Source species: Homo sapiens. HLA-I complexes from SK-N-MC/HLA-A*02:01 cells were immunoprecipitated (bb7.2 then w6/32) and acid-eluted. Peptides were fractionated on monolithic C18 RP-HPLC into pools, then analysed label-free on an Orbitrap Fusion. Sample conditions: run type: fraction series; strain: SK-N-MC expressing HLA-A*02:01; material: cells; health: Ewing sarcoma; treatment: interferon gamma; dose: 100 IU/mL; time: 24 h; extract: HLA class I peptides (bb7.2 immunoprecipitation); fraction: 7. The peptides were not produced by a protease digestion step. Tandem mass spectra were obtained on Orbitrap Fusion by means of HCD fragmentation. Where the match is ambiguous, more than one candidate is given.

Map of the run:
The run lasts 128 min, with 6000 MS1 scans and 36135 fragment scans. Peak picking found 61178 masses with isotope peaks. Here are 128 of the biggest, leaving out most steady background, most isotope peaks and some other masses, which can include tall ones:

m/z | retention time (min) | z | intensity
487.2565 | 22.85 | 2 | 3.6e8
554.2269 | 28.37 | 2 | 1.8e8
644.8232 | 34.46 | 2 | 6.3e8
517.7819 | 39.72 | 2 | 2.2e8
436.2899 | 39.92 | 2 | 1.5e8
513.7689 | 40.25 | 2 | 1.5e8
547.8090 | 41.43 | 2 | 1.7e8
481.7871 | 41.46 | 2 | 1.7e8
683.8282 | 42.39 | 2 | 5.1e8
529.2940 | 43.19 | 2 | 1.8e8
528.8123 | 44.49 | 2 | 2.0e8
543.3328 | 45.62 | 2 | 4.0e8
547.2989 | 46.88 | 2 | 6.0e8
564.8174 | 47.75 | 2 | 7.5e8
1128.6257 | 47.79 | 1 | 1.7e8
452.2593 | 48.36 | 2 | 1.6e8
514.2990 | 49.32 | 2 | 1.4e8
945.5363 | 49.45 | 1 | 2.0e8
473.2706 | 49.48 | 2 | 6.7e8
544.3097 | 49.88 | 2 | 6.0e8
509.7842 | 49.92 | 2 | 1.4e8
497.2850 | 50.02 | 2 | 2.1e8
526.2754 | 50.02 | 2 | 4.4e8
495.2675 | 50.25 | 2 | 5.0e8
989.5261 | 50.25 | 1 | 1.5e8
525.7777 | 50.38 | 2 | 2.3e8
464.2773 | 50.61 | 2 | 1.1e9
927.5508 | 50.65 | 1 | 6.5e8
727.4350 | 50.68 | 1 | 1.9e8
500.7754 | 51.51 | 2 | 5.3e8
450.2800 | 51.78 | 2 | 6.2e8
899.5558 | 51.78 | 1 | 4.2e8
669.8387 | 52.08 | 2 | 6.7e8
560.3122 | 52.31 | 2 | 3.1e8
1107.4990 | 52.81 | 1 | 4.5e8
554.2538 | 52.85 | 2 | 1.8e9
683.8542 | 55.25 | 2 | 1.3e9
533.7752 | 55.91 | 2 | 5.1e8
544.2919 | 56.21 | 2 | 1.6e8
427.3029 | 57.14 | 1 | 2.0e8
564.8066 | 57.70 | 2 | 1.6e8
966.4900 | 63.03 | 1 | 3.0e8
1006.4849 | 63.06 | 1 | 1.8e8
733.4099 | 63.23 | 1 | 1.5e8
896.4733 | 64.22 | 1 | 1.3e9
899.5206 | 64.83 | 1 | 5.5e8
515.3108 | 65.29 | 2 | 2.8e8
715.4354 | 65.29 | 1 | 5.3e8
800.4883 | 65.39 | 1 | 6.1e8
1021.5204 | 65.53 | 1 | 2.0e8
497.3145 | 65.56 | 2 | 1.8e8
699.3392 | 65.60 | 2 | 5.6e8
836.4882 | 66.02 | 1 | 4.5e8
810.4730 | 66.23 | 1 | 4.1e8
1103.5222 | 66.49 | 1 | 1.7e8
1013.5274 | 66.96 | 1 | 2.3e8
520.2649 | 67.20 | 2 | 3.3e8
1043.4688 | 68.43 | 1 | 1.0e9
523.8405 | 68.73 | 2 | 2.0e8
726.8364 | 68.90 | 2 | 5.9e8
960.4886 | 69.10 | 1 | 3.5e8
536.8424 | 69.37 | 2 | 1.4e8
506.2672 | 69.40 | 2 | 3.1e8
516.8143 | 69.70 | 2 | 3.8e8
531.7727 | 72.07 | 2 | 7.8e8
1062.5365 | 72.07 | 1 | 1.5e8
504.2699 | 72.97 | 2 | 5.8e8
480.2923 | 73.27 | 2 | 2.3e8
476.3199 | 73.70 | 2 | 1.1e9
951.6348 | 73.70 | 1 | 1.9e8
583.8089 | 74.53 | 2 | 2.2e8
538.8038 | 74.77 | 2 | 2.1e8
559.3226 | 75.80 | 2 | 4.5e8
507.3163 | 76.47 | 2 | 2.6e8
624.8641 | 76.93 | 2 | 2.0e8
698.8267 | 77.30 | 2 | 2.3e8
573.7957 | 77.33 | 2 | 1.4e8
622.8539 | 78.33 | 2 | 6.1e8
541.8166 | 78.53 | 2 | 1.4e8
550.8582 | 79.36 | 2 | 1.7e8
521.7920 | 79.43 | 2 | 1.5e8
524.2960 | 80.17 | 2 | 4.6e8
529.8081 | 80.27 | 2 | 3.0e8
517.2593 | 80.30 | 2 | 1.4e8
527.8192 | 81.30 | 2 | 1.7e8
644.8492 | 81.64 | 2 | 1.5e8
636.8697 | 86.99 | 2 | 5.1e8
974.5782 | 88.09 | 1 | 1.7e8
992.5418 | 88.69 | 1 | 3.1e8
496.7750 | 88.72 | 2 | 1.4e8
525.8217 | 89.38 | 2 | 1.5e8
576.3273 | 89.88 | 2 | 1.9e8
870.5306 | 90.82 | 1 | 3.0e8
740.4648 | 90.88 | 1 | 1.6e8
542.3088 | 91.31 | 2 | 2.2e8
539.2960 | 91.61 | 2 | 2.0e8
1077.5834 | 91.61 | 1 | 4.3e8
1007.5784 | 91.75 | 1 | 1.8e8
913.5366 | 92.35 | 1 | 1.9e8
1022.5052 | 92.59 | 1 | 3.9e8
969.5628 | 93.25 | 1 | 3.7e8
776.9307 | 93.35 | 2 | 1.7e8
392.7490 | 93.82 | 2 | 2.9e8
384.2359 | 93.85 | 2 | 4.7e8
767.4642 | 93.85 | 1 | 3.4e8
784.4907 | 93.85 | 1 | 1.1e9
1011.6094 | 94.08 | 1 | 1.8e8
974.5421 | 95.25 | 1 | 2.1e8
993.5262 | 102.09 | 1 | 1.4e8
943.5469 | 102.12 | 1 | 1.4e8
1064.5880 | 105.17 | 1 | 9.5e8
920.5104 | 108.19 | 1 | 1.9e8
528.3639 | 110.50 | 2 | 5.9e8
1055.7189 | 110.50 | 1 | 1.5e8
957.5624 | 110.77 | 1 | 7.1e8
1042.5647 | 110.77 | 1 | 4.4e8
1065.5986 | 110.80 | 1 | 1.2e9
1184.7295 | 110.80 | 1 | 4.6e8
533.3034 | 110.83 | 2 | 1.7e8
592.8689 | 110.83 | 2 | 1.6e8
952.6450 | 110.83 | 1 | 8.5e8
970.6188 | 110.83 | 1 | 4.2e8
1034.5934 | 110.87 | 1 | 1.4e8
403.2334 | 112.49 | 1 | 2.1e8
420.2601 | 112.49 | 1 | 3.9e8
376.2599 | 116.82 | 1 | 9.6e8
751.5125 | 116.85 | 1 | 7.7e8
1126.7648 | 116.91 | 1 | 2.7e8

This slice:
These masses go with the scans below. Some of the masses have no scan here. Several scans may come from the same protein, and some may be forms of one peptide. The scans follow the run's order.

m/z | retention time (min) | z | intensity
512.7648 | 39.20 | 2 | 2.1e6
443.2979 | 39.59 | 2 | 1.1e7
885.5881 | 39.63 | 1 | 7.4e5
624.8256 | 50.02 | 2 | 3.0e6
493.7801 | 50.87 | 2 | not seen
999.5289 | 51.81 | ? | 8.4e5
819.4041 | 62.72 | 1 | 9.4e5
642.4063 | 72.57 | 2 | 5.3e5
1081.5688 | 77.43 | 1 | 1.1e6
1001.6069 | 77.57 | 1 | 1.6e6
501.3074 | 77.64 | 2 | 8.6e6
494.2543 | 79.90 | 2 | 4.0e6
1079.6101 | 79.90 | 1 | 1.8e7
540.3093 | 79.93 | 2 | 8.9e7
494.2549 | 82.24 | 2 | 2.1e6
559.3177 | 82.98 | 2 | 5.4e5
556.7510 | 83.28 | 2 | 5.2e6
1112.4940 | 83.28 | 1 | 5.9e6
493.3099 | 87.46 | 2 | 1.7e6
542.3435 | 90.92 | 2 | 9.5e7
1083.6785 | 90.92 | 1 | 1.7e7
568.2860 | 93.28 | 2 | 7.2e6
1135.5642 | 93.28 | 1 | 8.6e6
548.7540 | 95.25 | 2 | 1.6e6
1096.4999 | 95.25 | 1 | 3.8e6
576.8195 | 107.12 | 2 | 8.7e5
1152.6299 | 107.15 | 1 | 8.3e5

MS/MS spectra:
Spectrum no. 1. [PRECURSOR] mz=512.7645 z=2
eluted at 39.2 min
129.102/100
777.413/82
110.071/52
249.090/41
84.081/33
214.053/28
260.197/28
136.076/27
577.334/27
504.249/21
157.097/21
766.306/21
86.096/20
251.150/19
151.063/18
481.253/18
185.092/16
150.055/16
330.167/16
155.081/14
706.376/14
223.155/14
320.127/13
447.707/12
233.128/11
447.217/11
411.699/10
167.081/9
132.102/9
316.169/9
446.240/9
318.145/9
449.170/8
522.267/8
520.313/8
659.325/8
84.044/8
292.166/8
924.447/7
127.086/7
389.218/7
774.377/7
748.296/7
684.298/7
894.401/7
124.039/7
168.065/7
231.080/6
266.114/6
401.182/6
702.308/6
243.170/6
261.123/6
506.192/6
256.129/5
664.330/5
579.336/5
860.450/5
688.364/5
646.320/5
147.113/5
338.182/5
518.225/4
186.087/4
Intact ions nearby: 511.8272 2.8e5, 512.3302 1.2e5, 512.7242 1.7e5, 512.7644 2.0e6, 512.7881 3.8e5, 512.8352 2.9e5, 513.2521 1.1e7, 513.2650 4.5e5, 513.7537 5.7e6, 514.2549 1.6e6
Possible peptides:
- HLSPSHYAL (98%)
From: ER membrane protein complex subunit 1 (EMC1, Q8N766)
Matched peaks: 132.102 [y1]; 774.377 [y7]; 251.150 [b2]; 338.182 [b3]; 522.267 [b5]; 659.325 [b6]; 330.167 [b6++]; 411.699 [b7++]; 447.217 [b8++]; 223.155 [a2]; 504.249 [precursor-NH3++]; 86.096 [L/I immonium]; 110.071 [H immonium]; 136.076 [Y immonium]
Looks chimeric with: TM(ox)AEGPYKI, 2+, precursor 513.25. Ions: 249.090 [b2]; 260.197 [y2]; 320.127 [b3]; 449.170 [b4]; 506.192 [b5]; 520.313 [y4]; 577.334 [y5]; 706.376 [y6]; 766.306 [b7]; 777.413 [y7]; 894.401 [b8]; 924.447 [y8]

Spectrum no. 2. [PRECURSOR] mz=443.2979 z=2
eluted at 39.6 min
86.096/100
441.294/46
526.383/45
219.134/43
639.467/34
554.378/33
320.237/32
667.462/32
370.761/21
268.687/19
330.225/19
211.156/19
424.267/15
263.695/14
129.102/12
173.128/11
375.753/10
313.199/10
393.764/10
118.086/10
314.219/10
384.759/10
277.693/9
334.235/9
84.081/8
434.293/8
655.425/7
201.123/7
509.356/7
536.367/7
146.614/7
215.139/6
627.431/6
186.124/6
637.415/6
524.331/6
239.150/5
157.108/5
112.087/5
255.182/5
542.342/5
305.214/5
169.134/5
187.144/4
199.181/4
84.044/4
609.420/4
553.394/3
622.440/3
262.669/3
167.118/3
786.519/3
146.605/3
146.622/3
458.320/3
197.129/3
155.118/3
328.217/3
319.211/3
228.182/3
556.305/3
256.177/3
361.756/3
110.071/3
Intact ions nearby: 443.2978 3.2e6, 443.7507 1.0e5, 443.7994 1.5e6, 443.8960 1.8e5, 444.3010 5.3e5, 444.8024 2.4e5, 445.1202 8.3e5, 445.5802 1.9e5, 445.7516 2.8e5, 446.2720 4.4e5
Possible peptides:
- RVGKIITV (90%)
From: Tyrosine--tRNA ligase, cytoplasmic (YARS1, P54577)
Matched peaks: 118.086 [y1]; 219.134 [y2]; 256.177 [b2]; 313.199 [b3]; 441.294 [b4]; 554.378 [b5]; 277.693 [b5++]; 667.462 [b6]; 334.235 [b6++]; 384.759 [b7++]; 201.123 [y2-H2O]; 239.150 [b2-NH3]; 424.267 [b4-NH3]; 536.367 [b5-H2O]; 268.687 [b5-H2O++]; 375.753 [b7-H2O++]; 228.182 [a2]; 526.383 [a5]; 639.467 [a6]; 434.293 [precursor-H2O++]; 186.124 [GK internal]; 187.144 [IT-CO internal]; 197.129 [IT-H2O internal]; 215.139 [IT internal]; 84.081 [K-NH3 immonium]; 86.096 [L/I immonium]; 112.087 [R-NH3 immonium]

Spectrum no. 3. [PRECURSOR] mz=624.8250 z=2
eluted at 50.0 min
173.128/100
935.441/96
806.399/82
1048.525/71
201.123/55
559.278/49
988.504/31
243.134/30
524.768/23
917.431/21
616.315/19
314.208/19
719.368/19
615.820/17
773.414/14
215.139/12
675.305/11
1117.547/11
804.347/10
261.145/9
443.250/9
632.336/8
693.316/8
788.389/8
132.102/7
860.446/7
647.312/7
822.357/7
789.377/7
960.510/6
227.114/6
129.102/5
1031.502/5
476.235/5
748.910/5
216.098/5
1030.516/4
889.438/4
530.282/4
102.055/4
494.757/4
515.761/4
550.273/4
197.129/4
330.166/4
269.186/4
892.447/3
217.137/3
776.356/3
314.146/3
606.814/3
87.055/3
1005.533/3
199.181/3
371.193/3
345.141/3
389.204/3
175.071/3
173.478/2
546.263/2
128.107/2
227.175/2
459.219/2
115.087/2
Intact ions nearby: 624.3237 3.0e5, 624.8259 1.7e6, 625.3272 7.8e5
Possible peptides:
- SLLESSRSQEL (99%)
From: Ankyrin repeat domain-containing protein 13A (ANKRD13A, Q8IZ07)
Matched peaks: 132.102 [y1]; 261.145 [y2]; 389.204 [y3]; 476.235 [y4]; 632.336 [y5]; 719.368 [y6]; 806.399 [y7]; 935.441 [y8]; 1048.525 [y9]; 524.768 [y9++]; 201.123 [b2]; 314.208 [b3]; 443.250 [b4]; 530.282 [b5]; 773.414 [b7]; 860.446 [b8]; 988.504 [b9]; 494.757 [b9++]; 1117.547 [b10]; 559.278 [b10++]; 243.134 [y2-H2O]; 371.193 [y3-H2O]; 788.389 [y7-H2O]; 789.377 [y7-NH3]; 917.431 [y8-H2O]; 459.219 [y8-H2O++]; 1030.516 [y9-H2O]; 1031.502 [y9-NH3]; 515.761 [y9-H2O++]; 550.273 [b10-H2O++]; 173.128 [a2]; 960.510 [a9]; 615.820 [precursor-H2O++]; 616.315 [precursor-NH3++]; 175.071 [SS internal]; 199.181 [LL-CO internal]; 216.098 [SQ internal]; 227.175 [LL internal]; 330.166 [LES internal]; 345.141 [SQE internal]; 102.055 [E immonium]

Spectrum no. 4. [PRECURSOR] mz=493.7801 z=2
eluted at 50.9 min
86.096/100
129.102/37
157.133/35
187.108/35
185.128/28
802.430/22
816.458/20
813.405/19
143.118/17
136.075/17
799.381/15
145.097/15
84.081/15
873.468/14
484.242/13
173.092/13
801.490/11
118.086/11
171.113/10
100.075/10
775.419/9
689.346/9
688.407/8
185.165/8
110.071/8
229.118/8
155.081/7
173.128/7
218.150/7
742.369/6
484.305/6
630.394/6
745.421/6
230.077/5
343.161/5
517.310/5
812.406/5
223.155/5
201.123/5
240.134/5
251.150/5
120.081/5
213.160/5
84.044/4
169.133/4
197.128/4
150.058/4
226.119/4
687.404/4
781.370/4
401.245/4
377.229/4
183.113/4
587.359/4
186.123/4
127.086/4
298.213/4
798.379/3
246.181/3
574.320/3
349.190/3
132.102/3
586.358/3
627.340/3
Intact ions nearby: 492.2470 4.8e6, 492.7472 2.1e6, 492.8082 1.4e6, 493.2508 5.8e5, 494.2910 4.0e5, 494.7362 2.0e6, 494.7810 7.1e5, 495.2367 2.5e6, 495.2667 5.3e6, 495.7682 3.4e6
Possible peptides:
- IAIDNLEKA (90%)
From: Vesicle transport protein SEC20 (BNIP1, Q12981)
Matched peaks: 218.150 [y2]; 574.320 [y5]; 689.346 [y6]; 802.430 [y7]; 873.468 [y8]; 185.128 [b2]; 298.213 [b3]; 201.123 [y2-NH3]; 157.133 [a2]; 343.161 [IDN internal]; 84.044 [E-H2O immonium]; 84.081 [K-NH3 immonium]; 86.096 [L/I immonium]

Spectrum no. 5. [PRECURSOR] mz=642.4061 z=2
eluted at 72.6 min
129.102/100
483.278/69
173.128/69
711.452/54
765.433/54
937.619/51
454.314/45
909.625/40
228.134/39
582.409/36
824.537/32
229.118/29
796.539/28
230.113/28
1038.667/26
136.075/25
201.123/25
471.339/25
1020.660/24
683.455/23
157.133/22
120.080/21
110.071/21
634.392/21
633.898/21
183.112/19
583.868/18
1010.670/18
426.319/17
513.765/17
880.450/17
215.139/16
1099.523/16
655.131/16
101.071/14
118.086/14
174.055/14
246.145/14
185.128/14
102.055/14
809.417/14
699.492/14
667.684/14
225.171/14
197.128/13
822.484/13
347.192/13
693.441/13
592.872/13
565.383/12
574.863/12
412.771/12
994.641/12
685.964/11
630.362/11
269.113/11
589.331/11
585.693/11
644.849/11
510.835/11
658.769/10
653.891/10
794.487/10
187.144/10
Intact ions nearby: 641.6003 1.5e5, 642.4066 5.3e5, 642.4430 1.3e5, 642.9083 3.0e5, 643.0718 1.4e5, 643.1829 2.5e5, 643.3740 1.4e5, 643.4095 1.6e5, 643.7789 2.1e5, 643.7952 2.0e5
Possible peptides:
- RIAIKEILTQV (99%)
From: Clusterin-associated protein 1 (CLUAP1, Q96AJ1)
Matched peaks: 118.086 [y1]; 246.145 [y2]; 347.192 [y3]; 454.314 [b4]; 582.409 [b5]; 711.452 [b6]; 824.537 [b7]; 412.771 [b7++]; 937.619 [b8]; 1038.667 [b9]; 583.868 [b10++]; 228.134 [y2-H2O]; 229.118 [y2-NH3]; 565.383 [b5-NH3]; 693.441 [b6-H2O]; 1020.660 [b9-H2O]; 510.835 [b9-H2O++]; 574.863 [b10-H2O++]; 426.319 [a4]; 683.455 [a6]; 796.539 [a7]; 909.625 [a8]; 1010.670 [a9]; 633.898 [precursor-NH3++]; 101.071 [Q immonium]; 102.055 [E immonium]

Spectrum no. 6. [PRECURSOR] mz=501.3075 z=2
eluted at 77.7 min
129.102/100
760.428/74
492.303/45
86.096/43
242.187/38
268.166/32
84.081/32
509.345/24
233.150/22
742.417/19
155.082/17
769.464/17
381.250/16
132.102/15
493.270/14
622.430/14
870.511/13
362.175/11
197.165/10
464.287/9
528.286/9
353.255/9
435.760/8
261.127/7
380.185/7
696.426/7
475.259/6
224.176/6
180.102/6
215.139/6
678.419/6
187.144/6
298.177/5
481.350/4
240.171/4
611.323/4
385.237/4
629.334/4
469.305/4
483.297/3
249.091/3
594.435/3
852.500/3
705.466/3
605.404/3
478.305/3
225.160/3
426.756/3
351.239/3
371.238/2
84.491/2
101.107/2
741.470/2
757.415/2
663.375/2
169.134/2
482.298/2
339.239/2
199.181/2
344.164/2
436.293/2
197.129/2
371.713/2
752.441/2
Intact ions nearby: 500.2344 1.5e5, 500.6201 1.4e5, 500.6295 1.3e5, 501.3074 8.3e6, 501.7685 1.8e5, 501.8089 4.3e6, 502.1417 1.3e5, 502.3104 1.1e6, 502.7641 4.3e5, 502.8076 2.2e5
Possible peptides:
- KLPGLLM(ox)TI (99%)
From: Coatomer subunit beta (COPB1, P53618)
Matched peaks: 132.102 [y1]; 233.150 [y2]; 380.185 [y3]; 493.270 [y4]; 663.375 [y6]; 760.428 [y7]; 242.187 [b2]; 339.239 [b3]; 509.345 [b5]; 622.430 [b6]; 769.464 [b7]; 385.237 [b7++]; 870.511 [b8]; 435.760 [b8++]; 215.139 [y2-H2O]; 362.175 [y3-H2O]; 475.259 [y4-H2O]; 696.426 [y7-CH4SO]; 742.417 [y7-H2O]; 224.176 [b2-H2O]; 225.160 [b2-NH3]; 605.404 [b6-NH3]; 705.466 [b7-CH4SO]; 752.441 [b7-NH3]; 852.500 [b8-H2O]; 426.756 [b8-H2O++]; 101.107 [a1]; 481.350 [a5]; 594.435 [a6]; 741.470 [a7]; 469.305 [precursor-CH4SO++]; 492.303 [precursor-H2O++]; 155.082 [PG internal]; 249.091 [M(ox)T internal]; 261.127 [LM(ox) internal]; 268.166 [LPG internal]; 381.250 [LPGL internal]; 528.286 [PGLLM(ox) internal]; 629.334 [PGLLM(ox)T internal]; 84.081 [K-NH3 immonium]; 86.096 [L/I immonium]

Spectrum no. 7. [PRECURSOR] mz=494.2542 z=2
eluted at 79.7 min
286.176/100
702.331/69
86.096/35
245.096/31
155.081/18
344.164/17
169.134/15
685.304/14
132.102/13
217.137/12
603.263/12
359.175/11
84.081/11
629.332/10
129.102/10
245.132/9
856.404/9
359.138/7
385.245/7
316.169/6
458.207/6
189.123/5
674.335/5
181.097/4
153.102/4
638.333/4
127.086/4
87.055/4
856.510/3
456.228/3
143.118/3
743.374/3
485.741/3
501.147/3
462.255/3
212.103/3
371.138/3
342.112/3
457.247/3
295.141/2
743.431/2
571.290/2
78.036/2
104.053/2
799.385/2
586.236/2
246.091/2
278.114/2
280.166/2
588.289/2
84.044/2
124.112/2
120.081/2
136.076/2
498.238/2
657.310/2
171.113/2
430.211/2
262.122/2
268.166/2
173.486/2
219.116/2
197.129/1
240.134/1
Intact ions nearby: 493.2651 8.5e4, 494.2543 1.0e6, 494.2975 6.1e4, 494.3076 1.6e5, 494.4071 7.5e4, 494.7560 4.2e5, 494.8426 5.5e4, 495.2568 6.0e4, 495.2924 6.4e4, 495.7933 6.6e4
Possible peptides:
- LMNPM(ox)VPGL (99%)
From: Tyrosine--tRNA ligase, cytoplasmic (YARS1, P54577)
Matched peaks: 132.102 [y1]; 189.123 [y2]; 286.176 [y3]; 385.245 [y4]; 629.332 [y6]; 743.374 [y7]; 245.132 [b2]; 359.175 [b3]; 456.228 [b4]; 603.263 [b5]; 702.331 [b6]; 799.385 [b7]; 856.404 [b8]; 171.113 [y2-H2O]; 268.166 [y3-H2O]; 586.236 [b5-NH3]; 638.333 [b6-CH4SO]; 685.304 [b6-NH3]; 217.137 [a2]; 674.335 [a6]; 462.255 [precursor-CH4SO++]; 485.741 [precursor-NH3++]; 127.086 [PG-CO internal]; 155.081 [PG internal]; 169.134 [VP-CO internal]; 197.129 [VP internal]; 212.103 [NP internal]; 245.096 [PM(ox) internal]; 246.091 [MN internal]; 344.164 [PM(ox)V internal]; 359.138 [NPM(ox) internal]; 458.207 [NPM(ox)V internal]; 498.238 [PM(ox)VPG internal]; 86.096 [L/I immonium]; 87.055 [N immonium]; 104.053 [M immonium]

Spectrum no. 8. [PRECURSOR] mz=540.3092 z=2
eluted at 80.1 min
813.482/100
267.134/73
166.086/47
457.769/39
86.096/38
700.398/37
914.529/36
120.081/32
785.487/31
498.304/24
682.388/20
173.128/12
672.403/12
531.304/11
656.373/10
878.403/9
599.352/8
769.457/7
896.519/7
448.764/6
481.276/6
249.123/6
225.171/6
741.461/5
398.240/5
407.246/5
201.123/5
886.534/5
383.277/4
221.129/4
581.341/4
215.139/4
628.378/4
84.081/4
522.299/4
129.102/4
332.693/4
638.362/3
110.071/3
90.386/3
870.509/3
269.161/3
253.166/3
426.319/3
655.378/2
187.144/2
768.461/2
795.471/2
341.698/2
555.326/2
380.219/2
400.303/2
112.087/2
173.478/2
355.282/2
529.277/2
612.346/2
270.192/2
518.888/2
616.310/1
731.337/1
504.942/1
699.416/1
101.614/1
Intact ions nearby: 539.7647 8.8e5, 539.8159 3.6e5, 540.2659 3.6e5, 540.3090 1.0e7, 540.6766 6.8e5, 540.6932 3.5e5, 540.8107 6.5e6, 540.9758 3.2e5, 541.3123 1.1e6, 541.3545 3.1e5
Possible peptides:
- RLLDTTITF (99%)
From: ER membrane protein complex subunit 1 (EMC1, Q8N766)
Matched peaks: 166.086 [y1]; 267.134 [y2]; 380.219 [y3]; 270.192 [b2]; 383.277 [b3]; 498.304 [b4]; 599.352 [b5]; 700.398 [b6]; 813.482 [b7]; 407.246 [b7++]; 914.529 [b8]; 457.769 [b8++]; 249.123 [y2-H2O]; 253.166 [b2-NH3]; 481.276 [b4-NH3]; 581.341 [b5-H2O]; 682.388 [b6-H2O]; 341.698 [b6-H2O++]; 795.471 [b7-H2O]; 398.240 [b7-H2O++]; 896.519 [b8-H2O]; 448.764 [b8-H2O++]; 355.282 [a3]; 672.403 [a6]; 785.487 [a7]; 886.534 [a8]; 531.304 [precursor-H2O++]; 187.144 [TI-CO internal]; 215.139 [TI internal]; 86.096 [L/I immonium]; 112.087 [R-NH3 immonium]; 120.081 [F immonium]
Looks chimeric with: SIFDSPYHL, 2+, precursor 539.76. Ions: 201.123 [b2]; 269.161 [y2]; 529.277 [y4]; 616.310 [y5]; 731.337 [y6]; 878.403 [y7]

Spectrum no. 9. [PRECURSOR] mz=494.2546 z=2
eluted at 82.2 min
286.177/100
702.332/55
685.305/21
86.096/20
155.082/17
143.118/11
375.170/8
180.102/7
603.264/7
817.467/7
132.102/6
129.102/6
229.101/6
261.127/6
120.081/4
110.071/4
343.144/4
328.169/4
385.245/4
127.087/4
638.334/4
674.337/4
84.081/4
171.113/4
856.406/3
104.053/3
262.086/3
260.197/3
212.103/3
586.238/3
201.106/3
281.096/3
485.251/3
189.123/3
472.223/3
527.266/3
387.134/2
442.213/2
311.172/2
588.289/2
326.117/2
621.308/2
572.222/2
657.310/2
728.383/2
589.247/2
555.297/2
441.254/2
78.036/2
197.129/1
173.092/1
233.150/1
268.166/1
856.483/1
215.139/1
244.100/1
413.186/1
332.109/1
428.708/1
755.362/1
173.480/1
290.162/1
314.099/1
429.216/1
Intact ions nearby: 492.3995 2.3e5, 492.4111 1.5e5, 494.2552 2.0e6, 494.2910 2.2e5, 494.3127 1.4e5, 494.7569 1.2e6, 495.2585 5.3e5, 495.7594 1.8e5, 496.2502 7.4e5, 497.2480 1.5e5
The same precursor as scan 7, but 3 min later. A modification may sit on another residue here, which would move the fragments between the two sites. The peaks in common include that scan's b5, b6, b8, y1, y2, y3 and y4.
Possible peptides:
- LM(ox)NPMVPGL (99%)
From: Tyrosine--tRNA ligase, cytoplasmic (YARS1, P54577)
Matched peaks: 132.102 [y1]; 189.123 [y2]; 286.177 [y3]; 385.245 [y4]; 261.127 [b2]; 375.170 [b3]; 472.223 [b4]; 603.264 [b5]; 702.332 [b6]; 856.406 [b8]; 171.113 [y2-H2O]; 268.166 [y3-H2O]; 197.129 [b2-CH4SO]; 311.172 [b3-CH4SO]; 586.238 [b5-NH3]; 638.334 [b6-CH4SO]; 685.305 [b6-NH3]; 674.337 [a6]; 485.251 [precursor-H2O++]; 127.087 [PG-CO internal]; 155.082 [PG internal]; 201.106 [PM-CO internal]; 212.103 [NP internal]; 229.101 [PM internal]; 262.086 [M(ox)N internal]; 328.169 [PMV internal]; 343.144 [NPM internal]; 442.213 [NPMV internal]; 86.096 [L/I immonium]; 104.053 [M immonium]

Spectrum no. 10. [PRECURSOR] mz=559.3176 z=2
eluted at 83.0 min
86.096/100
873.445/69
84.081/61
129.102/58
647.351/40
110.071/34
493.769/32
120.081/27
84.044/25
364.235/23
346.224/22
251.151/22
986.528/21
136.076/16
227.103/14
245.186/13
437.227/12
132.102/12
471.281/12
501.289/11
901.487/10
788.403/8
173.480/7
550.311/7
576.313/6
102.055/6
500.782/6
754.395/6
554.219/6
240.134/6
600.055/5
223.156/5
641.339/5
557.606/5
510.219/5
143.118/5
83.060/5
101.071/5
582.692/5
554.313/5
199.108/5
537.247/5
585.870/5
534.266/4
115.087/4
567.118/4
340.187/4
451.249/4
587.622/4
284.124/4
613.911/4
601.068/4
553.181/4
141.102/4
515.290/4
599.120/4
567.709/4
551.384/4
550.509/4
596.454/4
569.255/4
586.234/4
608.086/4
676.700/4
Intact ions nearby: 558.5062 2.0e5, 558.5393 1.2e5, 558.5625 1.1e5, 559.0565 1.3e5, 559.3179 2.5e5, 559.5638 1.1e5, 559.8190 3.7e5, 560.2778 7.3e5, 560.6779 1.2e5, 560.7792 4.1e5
Possible peptides:
- HLIPDAPELI (99%)
From: Coatomer subunit beta (COPB1, P53618)
Matched peaks: 132.102 [y1]; 245.186 [y2]; 471.281 [y4]; 754.395 [y7]; 251.151 [b2]; 364.235 [b3]; 576.313 [b5]; 647.351 [b6]; 873.445 [b8]; 437.227 [b8++]; 986.528 [b9]; 493.769 [b9++]; 346.224 [b3-H2O]; 223.156 [a2]; 550.311 [precursor-H2O++]; 199.108 [PE-CO internal]; 227.103 [PE internal]; 284.124 [PDA internal]; 340.187 [PEL internal]; 510.219 [PDAPE internal]; 84.044 [E-H2O immonium]; 86.096 [L/I immonium]; 102.055 [E immonium]; 110.071 [H immonium]

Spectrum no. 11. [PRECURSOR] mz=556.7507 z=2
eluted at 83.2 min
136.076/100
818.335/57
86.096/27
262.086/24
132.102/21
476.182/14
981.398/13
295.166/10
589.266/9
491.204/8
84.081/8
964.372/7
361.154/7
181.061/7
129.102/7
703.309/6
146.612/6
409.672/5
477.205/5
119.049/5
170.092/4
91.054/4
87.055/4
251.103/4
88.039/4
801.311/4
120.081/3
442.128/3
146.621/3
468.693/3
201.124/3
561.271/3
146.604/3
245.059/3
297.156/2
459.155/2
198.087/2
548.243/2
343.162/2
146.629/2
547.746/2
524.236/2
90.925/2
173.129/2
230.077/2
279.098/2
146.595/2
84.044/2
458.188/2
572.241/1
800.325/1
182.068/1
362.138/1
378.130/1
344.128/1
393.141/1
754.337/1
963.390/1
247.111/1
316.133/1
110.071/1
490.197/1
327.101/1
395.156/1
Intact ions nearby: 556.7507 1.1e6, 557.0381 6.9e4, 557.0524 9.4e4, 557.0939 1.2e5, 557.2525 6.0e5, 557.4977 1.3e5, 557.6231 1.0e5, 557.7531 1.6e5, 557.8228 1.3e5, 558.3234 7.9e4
Possible peptides:
- NM(ox)VDLNDYL (99%)
From: Coatomer subunit beta (COPB1, P53618)
Matched peaks: 132.102 [y1]; 295.166 [y2]; 524.236 [y4]; 262.086 [b2]; 361.154 [b3]; 476.182 [b4]; 589.266 [b5]; 703.309 [b6]; 818.335 [b7]; 981.398 [b8]; 198.087 [b2-CH4SO]; 245.059 [b2-NH3]; 297.156 [b3-CH4SO]; 344.128 [b3-NH3]; 459.155 [b4-NH3]; 572.241 [b5-NH3]; 754.337 [b7-CH4SO]; 800.325 [b7-H2O]; 801.311 [b7-NH3]; 963.390 [b8-H2O]; 964.372 [b8-NH3]; 87.055 [a1]; 561.271 [a5]; 547.746 [precursor-H2O++]; 548.243 [precursor-NH3++]; 230.077 [ND internal]; 247.111 [M(ox)V internal]; 251.103 [DY-CO internal]; 279.098 [DY internal]; 343.162 [DLN internal]; 362.138 [M(ox)VD internal]; 393.141 [NDY internal]; 458.188 [DLND internal]; 86.096 [L/I immonium]; 88.039 [D immonium]; 136.076 [Y immonium]

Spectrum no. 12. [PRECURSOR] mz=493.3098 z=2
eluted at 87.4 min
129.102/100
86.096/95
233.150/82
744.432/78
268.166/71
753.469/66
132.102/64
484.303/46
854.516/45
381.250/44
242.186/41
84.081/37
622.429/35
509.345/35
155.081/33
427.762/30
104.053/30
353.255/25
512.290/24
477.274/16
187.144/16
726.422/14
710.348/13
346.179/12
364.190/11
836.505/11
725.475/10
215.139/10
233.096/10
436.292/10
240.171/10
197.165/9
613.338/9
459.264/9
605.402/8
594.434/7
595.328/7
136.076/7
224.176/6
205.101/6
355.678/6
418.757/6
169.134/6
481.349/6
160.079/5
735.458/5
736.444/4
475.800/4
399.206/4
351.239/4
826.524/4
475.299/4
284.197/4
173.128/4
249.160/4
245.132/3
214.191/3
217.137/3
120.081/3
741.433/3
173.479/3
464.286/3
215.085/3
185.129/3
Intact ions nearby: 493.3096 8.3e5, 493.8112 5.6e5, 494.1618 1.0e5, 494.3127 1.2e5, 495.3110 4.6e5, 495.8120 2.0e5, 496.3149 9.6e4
Compared with scan 6, the neutral mass is about 16.00 Da lighter. Recurring here: scan 6's b2, b5, b6, y1 and y2. Shifted by that mass, divided by the ion's charge: scan 6's b7 to 753.469, b8 to 854.516, b8++ to 427.762, y3 to 364.190, y4 to 477.274.
Possible peptides:
- KLPGLLMTI (99%)
From: Coatomer subunit beta (COPB1, P53618)
Matched peaks: 132.102 [y1]; 233.150 [y2]; 364.190 [y3]; 477.274 [y4]; 744.432 [y7]; 242.186 [b2]; 509.345 [b5]; 622.429 [b6]; 753.469 [b7]; 854.516 [b8]; 427.762 [b8++]; 215.139 [y2-H2O]; 346.179 [y3-H2O]; 459.264 [y4-H2O]; 726.422 [y7-H2O]; 224.176 [b2-H2O]; 605.402 [b6-NH3]; 735.458 [b7-H2O]; 736.444 [b7-NH3]; 836.505 [b8-H2O]; 418.757 [b8-H2O++]; 214.191 [a2]; 481.349 [a5]; 594.434 [a6]; 725.475 [a7]; 826.524 [a8]; 484.303 [precursor-H2O++]; 155.081 [PG internal]; 205.101 [MT-CO internal]; 215.085 [MT-H2O internal]; 217.137 [LM-CO internal]; 233.096 [MT internal]; 245.132 [LM internal]; 268.166 [LPG internal]; 284.197 [GLL internal]; 381.250 [LPGL internal]; 512.290 [PGLLM internal]; 613.338 [PGLLMT internal]; 84.081 [K-NH3 immonium]; 86.096 [L/I immonium]; 104.053 [M immonium]

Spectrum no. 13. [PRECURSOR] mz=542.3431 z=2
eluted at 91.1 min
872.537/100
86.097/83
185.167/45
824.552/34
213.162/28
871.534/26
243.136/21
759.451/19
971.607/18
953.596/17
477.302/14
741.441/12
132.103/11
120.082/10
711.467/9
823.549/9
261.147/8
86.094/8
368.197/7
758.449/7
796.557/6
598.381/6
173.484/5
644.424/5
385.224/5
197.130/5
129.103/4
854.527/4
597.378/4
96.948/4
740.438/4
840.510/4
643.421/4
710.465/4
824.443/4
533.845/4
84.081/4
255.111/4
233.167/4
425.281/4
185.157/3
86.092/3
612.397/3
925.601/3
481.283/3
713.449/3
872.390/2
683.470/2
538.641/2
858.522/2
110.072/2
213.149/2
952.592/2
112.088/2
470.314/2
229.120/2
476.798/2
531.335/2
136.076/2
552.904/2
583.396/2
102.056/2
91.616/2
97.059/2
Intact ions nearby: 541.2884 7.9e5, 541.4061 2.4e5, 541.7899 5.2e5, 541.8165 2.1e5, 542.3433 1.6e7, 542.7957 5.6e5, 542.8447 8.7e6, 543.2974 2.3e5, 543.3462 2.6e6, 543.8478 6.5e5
Possible peptides:
- IVLDRLIEL (99%)
From: Coatomer subunit beta (COPB1, P53618)
Matched peaks: 132.103 [y1]; 261.147 [y2]; 643.421 [y5]; 758.449 [y6]; 871.534 [y7]; 213.162 [b2]; 597.378 [b5]; 710.465 [b6]; 823.549 [b7]; 952.592 [b8]; 476.798 [b8++]; 243.136 [y2-H2O]; 740.438 [y6-H2O]; 185.167 [a2]; 229.120 [LD internal]; 385.224 [LDR internal]; 86.097 [L/I immonium]; 102.056 [E immonium]; 112.088 [R-NH3 immonium]

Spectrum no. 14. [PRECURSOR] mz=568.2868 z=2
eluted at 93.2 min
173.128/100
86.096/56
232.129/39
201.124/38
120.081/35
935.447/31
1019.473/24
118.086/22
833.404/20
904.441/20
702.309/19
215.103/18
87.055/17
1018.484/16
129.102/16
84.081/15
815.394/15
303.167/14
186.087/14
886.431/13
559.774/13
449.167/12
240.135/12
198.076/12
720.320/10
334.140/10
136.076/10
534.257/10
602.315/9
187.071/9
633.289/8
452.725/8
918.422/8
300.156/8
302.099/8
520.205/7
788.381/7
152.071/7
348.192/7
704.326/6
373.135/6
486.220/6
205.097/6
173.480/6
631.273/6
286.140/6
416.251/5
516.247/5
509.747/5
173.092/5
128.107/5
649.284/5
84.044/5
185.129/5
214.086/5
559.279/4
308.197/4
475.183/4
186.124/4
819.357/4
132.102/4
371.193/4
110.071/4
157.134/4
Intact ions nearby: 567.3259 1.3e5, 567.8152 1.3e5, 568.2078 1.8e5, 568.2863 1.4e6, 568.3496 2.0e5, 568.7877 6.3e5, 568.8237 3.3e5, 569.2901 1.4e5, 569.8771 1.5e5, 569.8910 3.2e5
Possible peptides:
- SIFGEDALANV (99%)
From: Coatomer subunit beta (COPB1, P53618)
Matched peaks: 118.086 [y1]; 232.129 [y2]; 303.167 [y3]; 416.251 [y4]; 602.315 [y6]; 788.381 [y8]; 935.447 [y9]; 201.124 [b2]; 348.192 [b3]; 534.257 [b5]; 649.284 [b6]; 720.320 [b7]; 833.404 [b8]; 904.441 [b9]; 1018.484 [b10]; 215.103 [y2-NH3]; 286.140 [y3-NH3]; 918.422 [y9-NH3]; 516.247 [b5-H2O]; 631.273 [b6-H2O]; 702.309 [b7-H2O]; 815.394 [b8-H2O]; 886.431 [b9-H2O]; 173.128 [a2]; 559.279 [precursor-H2O++]; 559.774 [precursor-NH3++]; 157.134 [AL-CO internal]; 185.129 [AL internal]; 186.087 [AN internal]; 187.071 [GE internal]; 205.097 [FG internal]; 300.156 [DAL internal]; 302.099 [GED internal]; 334.140 [FGE internal]; 371.193 [DALA internal]; 373.135 [GEDA internal]; 449.167 [FGED internal]; 84.044 [E-H2O immonium]; 86.096 [L/I immonium]; 87.055 [N immonium]; 120.081 [F immonium]

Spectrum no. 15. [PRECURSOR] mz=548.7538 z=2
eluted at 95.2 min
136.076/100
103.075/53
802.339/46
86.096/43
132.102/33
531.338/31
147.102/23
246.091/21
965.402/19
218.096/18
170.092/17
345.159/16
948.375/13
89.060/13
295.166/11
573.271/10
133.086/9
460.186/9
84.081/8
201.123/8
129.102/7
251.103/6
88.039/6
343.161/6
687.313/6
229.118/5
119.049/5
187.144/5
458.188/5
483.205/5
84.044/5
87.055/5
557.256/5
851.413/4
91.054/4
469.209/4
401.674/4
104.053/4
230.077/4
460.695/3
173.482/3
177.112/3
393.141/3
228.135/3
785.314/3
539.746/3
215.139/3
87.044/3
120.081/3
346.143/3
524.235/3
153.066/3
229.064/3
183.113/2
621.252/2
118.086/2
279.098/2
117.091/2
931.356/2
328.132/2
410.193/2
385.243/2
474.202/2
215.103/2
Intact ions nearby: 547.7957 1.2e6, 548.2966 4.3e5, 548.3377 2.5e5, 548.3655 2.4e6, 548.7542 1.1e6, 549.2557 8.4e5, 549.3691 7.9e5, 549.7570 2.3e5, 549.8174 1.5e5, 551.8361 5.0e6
Relative to scan 11, the neutral mass is about 15.99 Da lighter. Recurring here: scan 11's y1, y2 and y4. Shifted by that mass: that scan's b2 to 246.091, b3 to 345.159, b4 to 460.186, b5 to 573.271, b6 to 687.313.
Possible peptides:
- NMVDLNDYL (99%)
From: Coatomer subunit beta (COPB1, P53618)
Matched peaks: 132.102 [y1]; 295.166 [y2]; 410.193 [y3]; 524.235 [y4]; 851.413 [y7]; 246.091 [b2]; 345.159 [b3]; 460.186 [b4]; 573.271 [b5]; 687.313 [b6]; 802.339 [b7]; 965.402 [b8]; 229.064 [b2-NH3]; 328.132 [b3-NH3]; 785.314 [b7-NH3]; 948.375 [b8-NH3]; 87.055 [a1]; 218.096 [a2]; 539.746 [precursor-H2O++]; 201.123 [DL-CO internal]; 215.103 [VD internal]; 228.135 [LN internal]; 229.118 [DL internal]; 230.077 [ND internal]; 251.103 [DY-CO internal]; 279.098 [DY internal]; 343.161 [DLN internal]; 346.143 [MVD internal]; 393.141 [NDY internal]; 458.188 [DLND internal]; 86.096 [L/I immonium]; 88.039 [D immonium]; 104.053 [M immonium]; 136.076 [Y immonium]

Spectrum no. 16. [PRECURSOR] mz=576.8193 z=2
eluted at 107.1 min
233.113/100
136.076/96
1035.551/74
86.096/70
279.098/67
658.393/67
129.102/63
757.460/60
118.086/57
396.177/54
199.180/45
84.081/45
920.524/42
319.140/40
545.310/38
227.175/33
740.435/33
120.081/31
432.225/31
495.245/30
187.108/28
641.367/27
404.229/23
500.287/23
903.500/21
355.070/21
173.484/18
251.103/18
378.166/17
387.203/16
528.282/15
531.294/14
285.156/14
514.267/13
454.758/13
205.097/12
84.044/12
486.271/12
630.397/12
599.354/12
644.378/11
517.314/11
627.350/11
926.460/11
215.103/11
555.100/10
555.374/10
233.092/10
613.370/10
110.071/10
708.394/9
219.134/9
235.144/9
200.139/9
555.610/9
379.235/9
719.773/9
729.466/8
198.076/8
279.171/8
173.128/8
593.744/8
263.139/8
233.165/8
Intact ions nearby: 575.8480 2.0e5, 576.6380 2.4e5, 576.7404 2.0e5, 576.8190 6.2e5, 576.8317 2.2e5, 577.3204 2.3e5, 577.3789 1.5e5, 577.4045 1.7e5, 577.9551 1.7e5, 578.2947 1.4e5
Possible peptides:
- IIFGNIVYDV (99%)
From: Coatomer subunit beta (COPB1, P53618)
Matched peaks: 118.086 [y1]; 233.113 [y2]; 396.177 [y3]; 495.245 [y4]; 926.460 [y8]; 227.175 [b2]; 545.310 [b5]; 658.393 [b6]; 757.460 [b7]; 920.524 [b8]; 1035.551 [b9]; 215.103 [y2-H2O]; 378.166 [y3-H2O]; 528.282 [b5-NH3]; 641.367 [b6-NH3]; 740.435 [b7-NH3]; 903.500 [b8-NH3]; 199.180 [a2]; 517.314 [a5]; 630.397 [a6]; 729.466 [a7]; 205.097 [FG internal]; 235.144 [VY-CO internal]; 251.103 [YD-CO internal]; 263.139 [VY internal]; 279.098 [YD internal]; 285.156 [GNI internal]; 319.140 [FGN internal]; 432.225 [IFGN internal]; 86.096 [L/I immonium]; 120.081 [F immonium]; 136.076 [Y immonium]

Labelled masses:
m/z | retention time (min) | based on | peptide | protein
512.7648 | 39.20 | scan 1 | HLSPSHYAL | EMC1
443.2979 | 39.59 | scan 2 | RVGKIITV | YARS1
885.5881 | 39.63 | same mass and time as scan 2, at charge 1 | RVGKIITV | YARS1
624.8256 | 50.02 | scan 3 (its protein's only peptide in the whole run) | SLLESSRSQEL | ANKRD13A (rests on one peptide)
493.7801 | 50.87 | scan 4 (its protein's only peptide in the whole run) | IAIDNLEKA | BNIP1 (rests on one peptide)
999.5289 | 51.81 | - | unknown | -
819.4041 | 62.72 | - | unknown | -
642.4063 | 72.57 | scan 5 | RIAIKEILTQV | CLUAP1
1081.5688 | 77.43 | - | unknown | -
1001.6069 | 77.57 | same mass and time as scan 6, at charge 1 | KLPGLLM(ox)TI | COPB1
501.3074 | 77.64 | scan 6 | KLPGLLM(ox)TI | COPB1
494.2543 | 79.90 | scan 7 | LMNPM(ox)VPGL | YARS1
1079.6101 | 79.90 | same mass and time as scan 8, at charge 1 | RLLDTTITF | EMC1
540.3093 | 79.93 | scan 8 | RLLDTTITF | EMC1
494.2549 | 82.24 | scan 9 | LM(ox)NPMVPGL | YARS1
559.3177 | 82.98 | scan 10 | HLIPDAPELI | COPB1
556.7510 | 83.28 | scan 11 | NM(ox)VDLNDYL | COPB1
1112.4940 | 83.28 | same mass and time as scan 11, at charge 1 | NM(ox)VDLNDYL | COPB1
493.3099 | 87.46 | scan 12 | KLPGLLMTI | COPB1
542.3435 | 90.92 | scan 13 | IVLDRLIEL | COPB1
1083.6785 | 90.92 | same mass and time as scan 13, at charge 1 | IVLDRLIEL | COPB1
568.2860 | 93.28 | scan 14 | SIFGEDALANV | COPB1
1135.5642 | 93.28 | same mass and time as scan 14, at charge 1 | SIFGEDALANV | COPB1
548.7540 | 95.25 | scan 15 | NMVDLNDYL | COPB1
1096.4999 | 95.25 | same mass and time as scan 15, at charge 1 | NMVDLNDYL | COPB1
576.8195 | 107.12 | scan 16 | IIFGNIVYDV | COPB1
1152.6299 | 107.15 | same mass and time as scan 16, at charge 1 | IIFGNIVYDV | COPB1

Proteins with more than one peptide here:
- Scans 1 and 8: 2 peptides of ER membrane protein complex subunit 1 (EMC1, Q8N766). These scans cover residues 294-302 and 385-393 of its 993 residues.
- Scans 2, 7 and 9: 2 peptides of Tyrosine--tRNA ligase, cytoplasmic (YARS1, P54577). These scans cover residues 210-218 and 371-378 of its 528 residues.
- Scans 6, 10, 11, 12, 13, 14, 15 and 16: 6 peptides of Coatomer subunit beta (COPB1, P53618). These scans cover residues 54-62, 168-177, 300-308, 798-807, 858-866 and 899-909 of its 953 residues.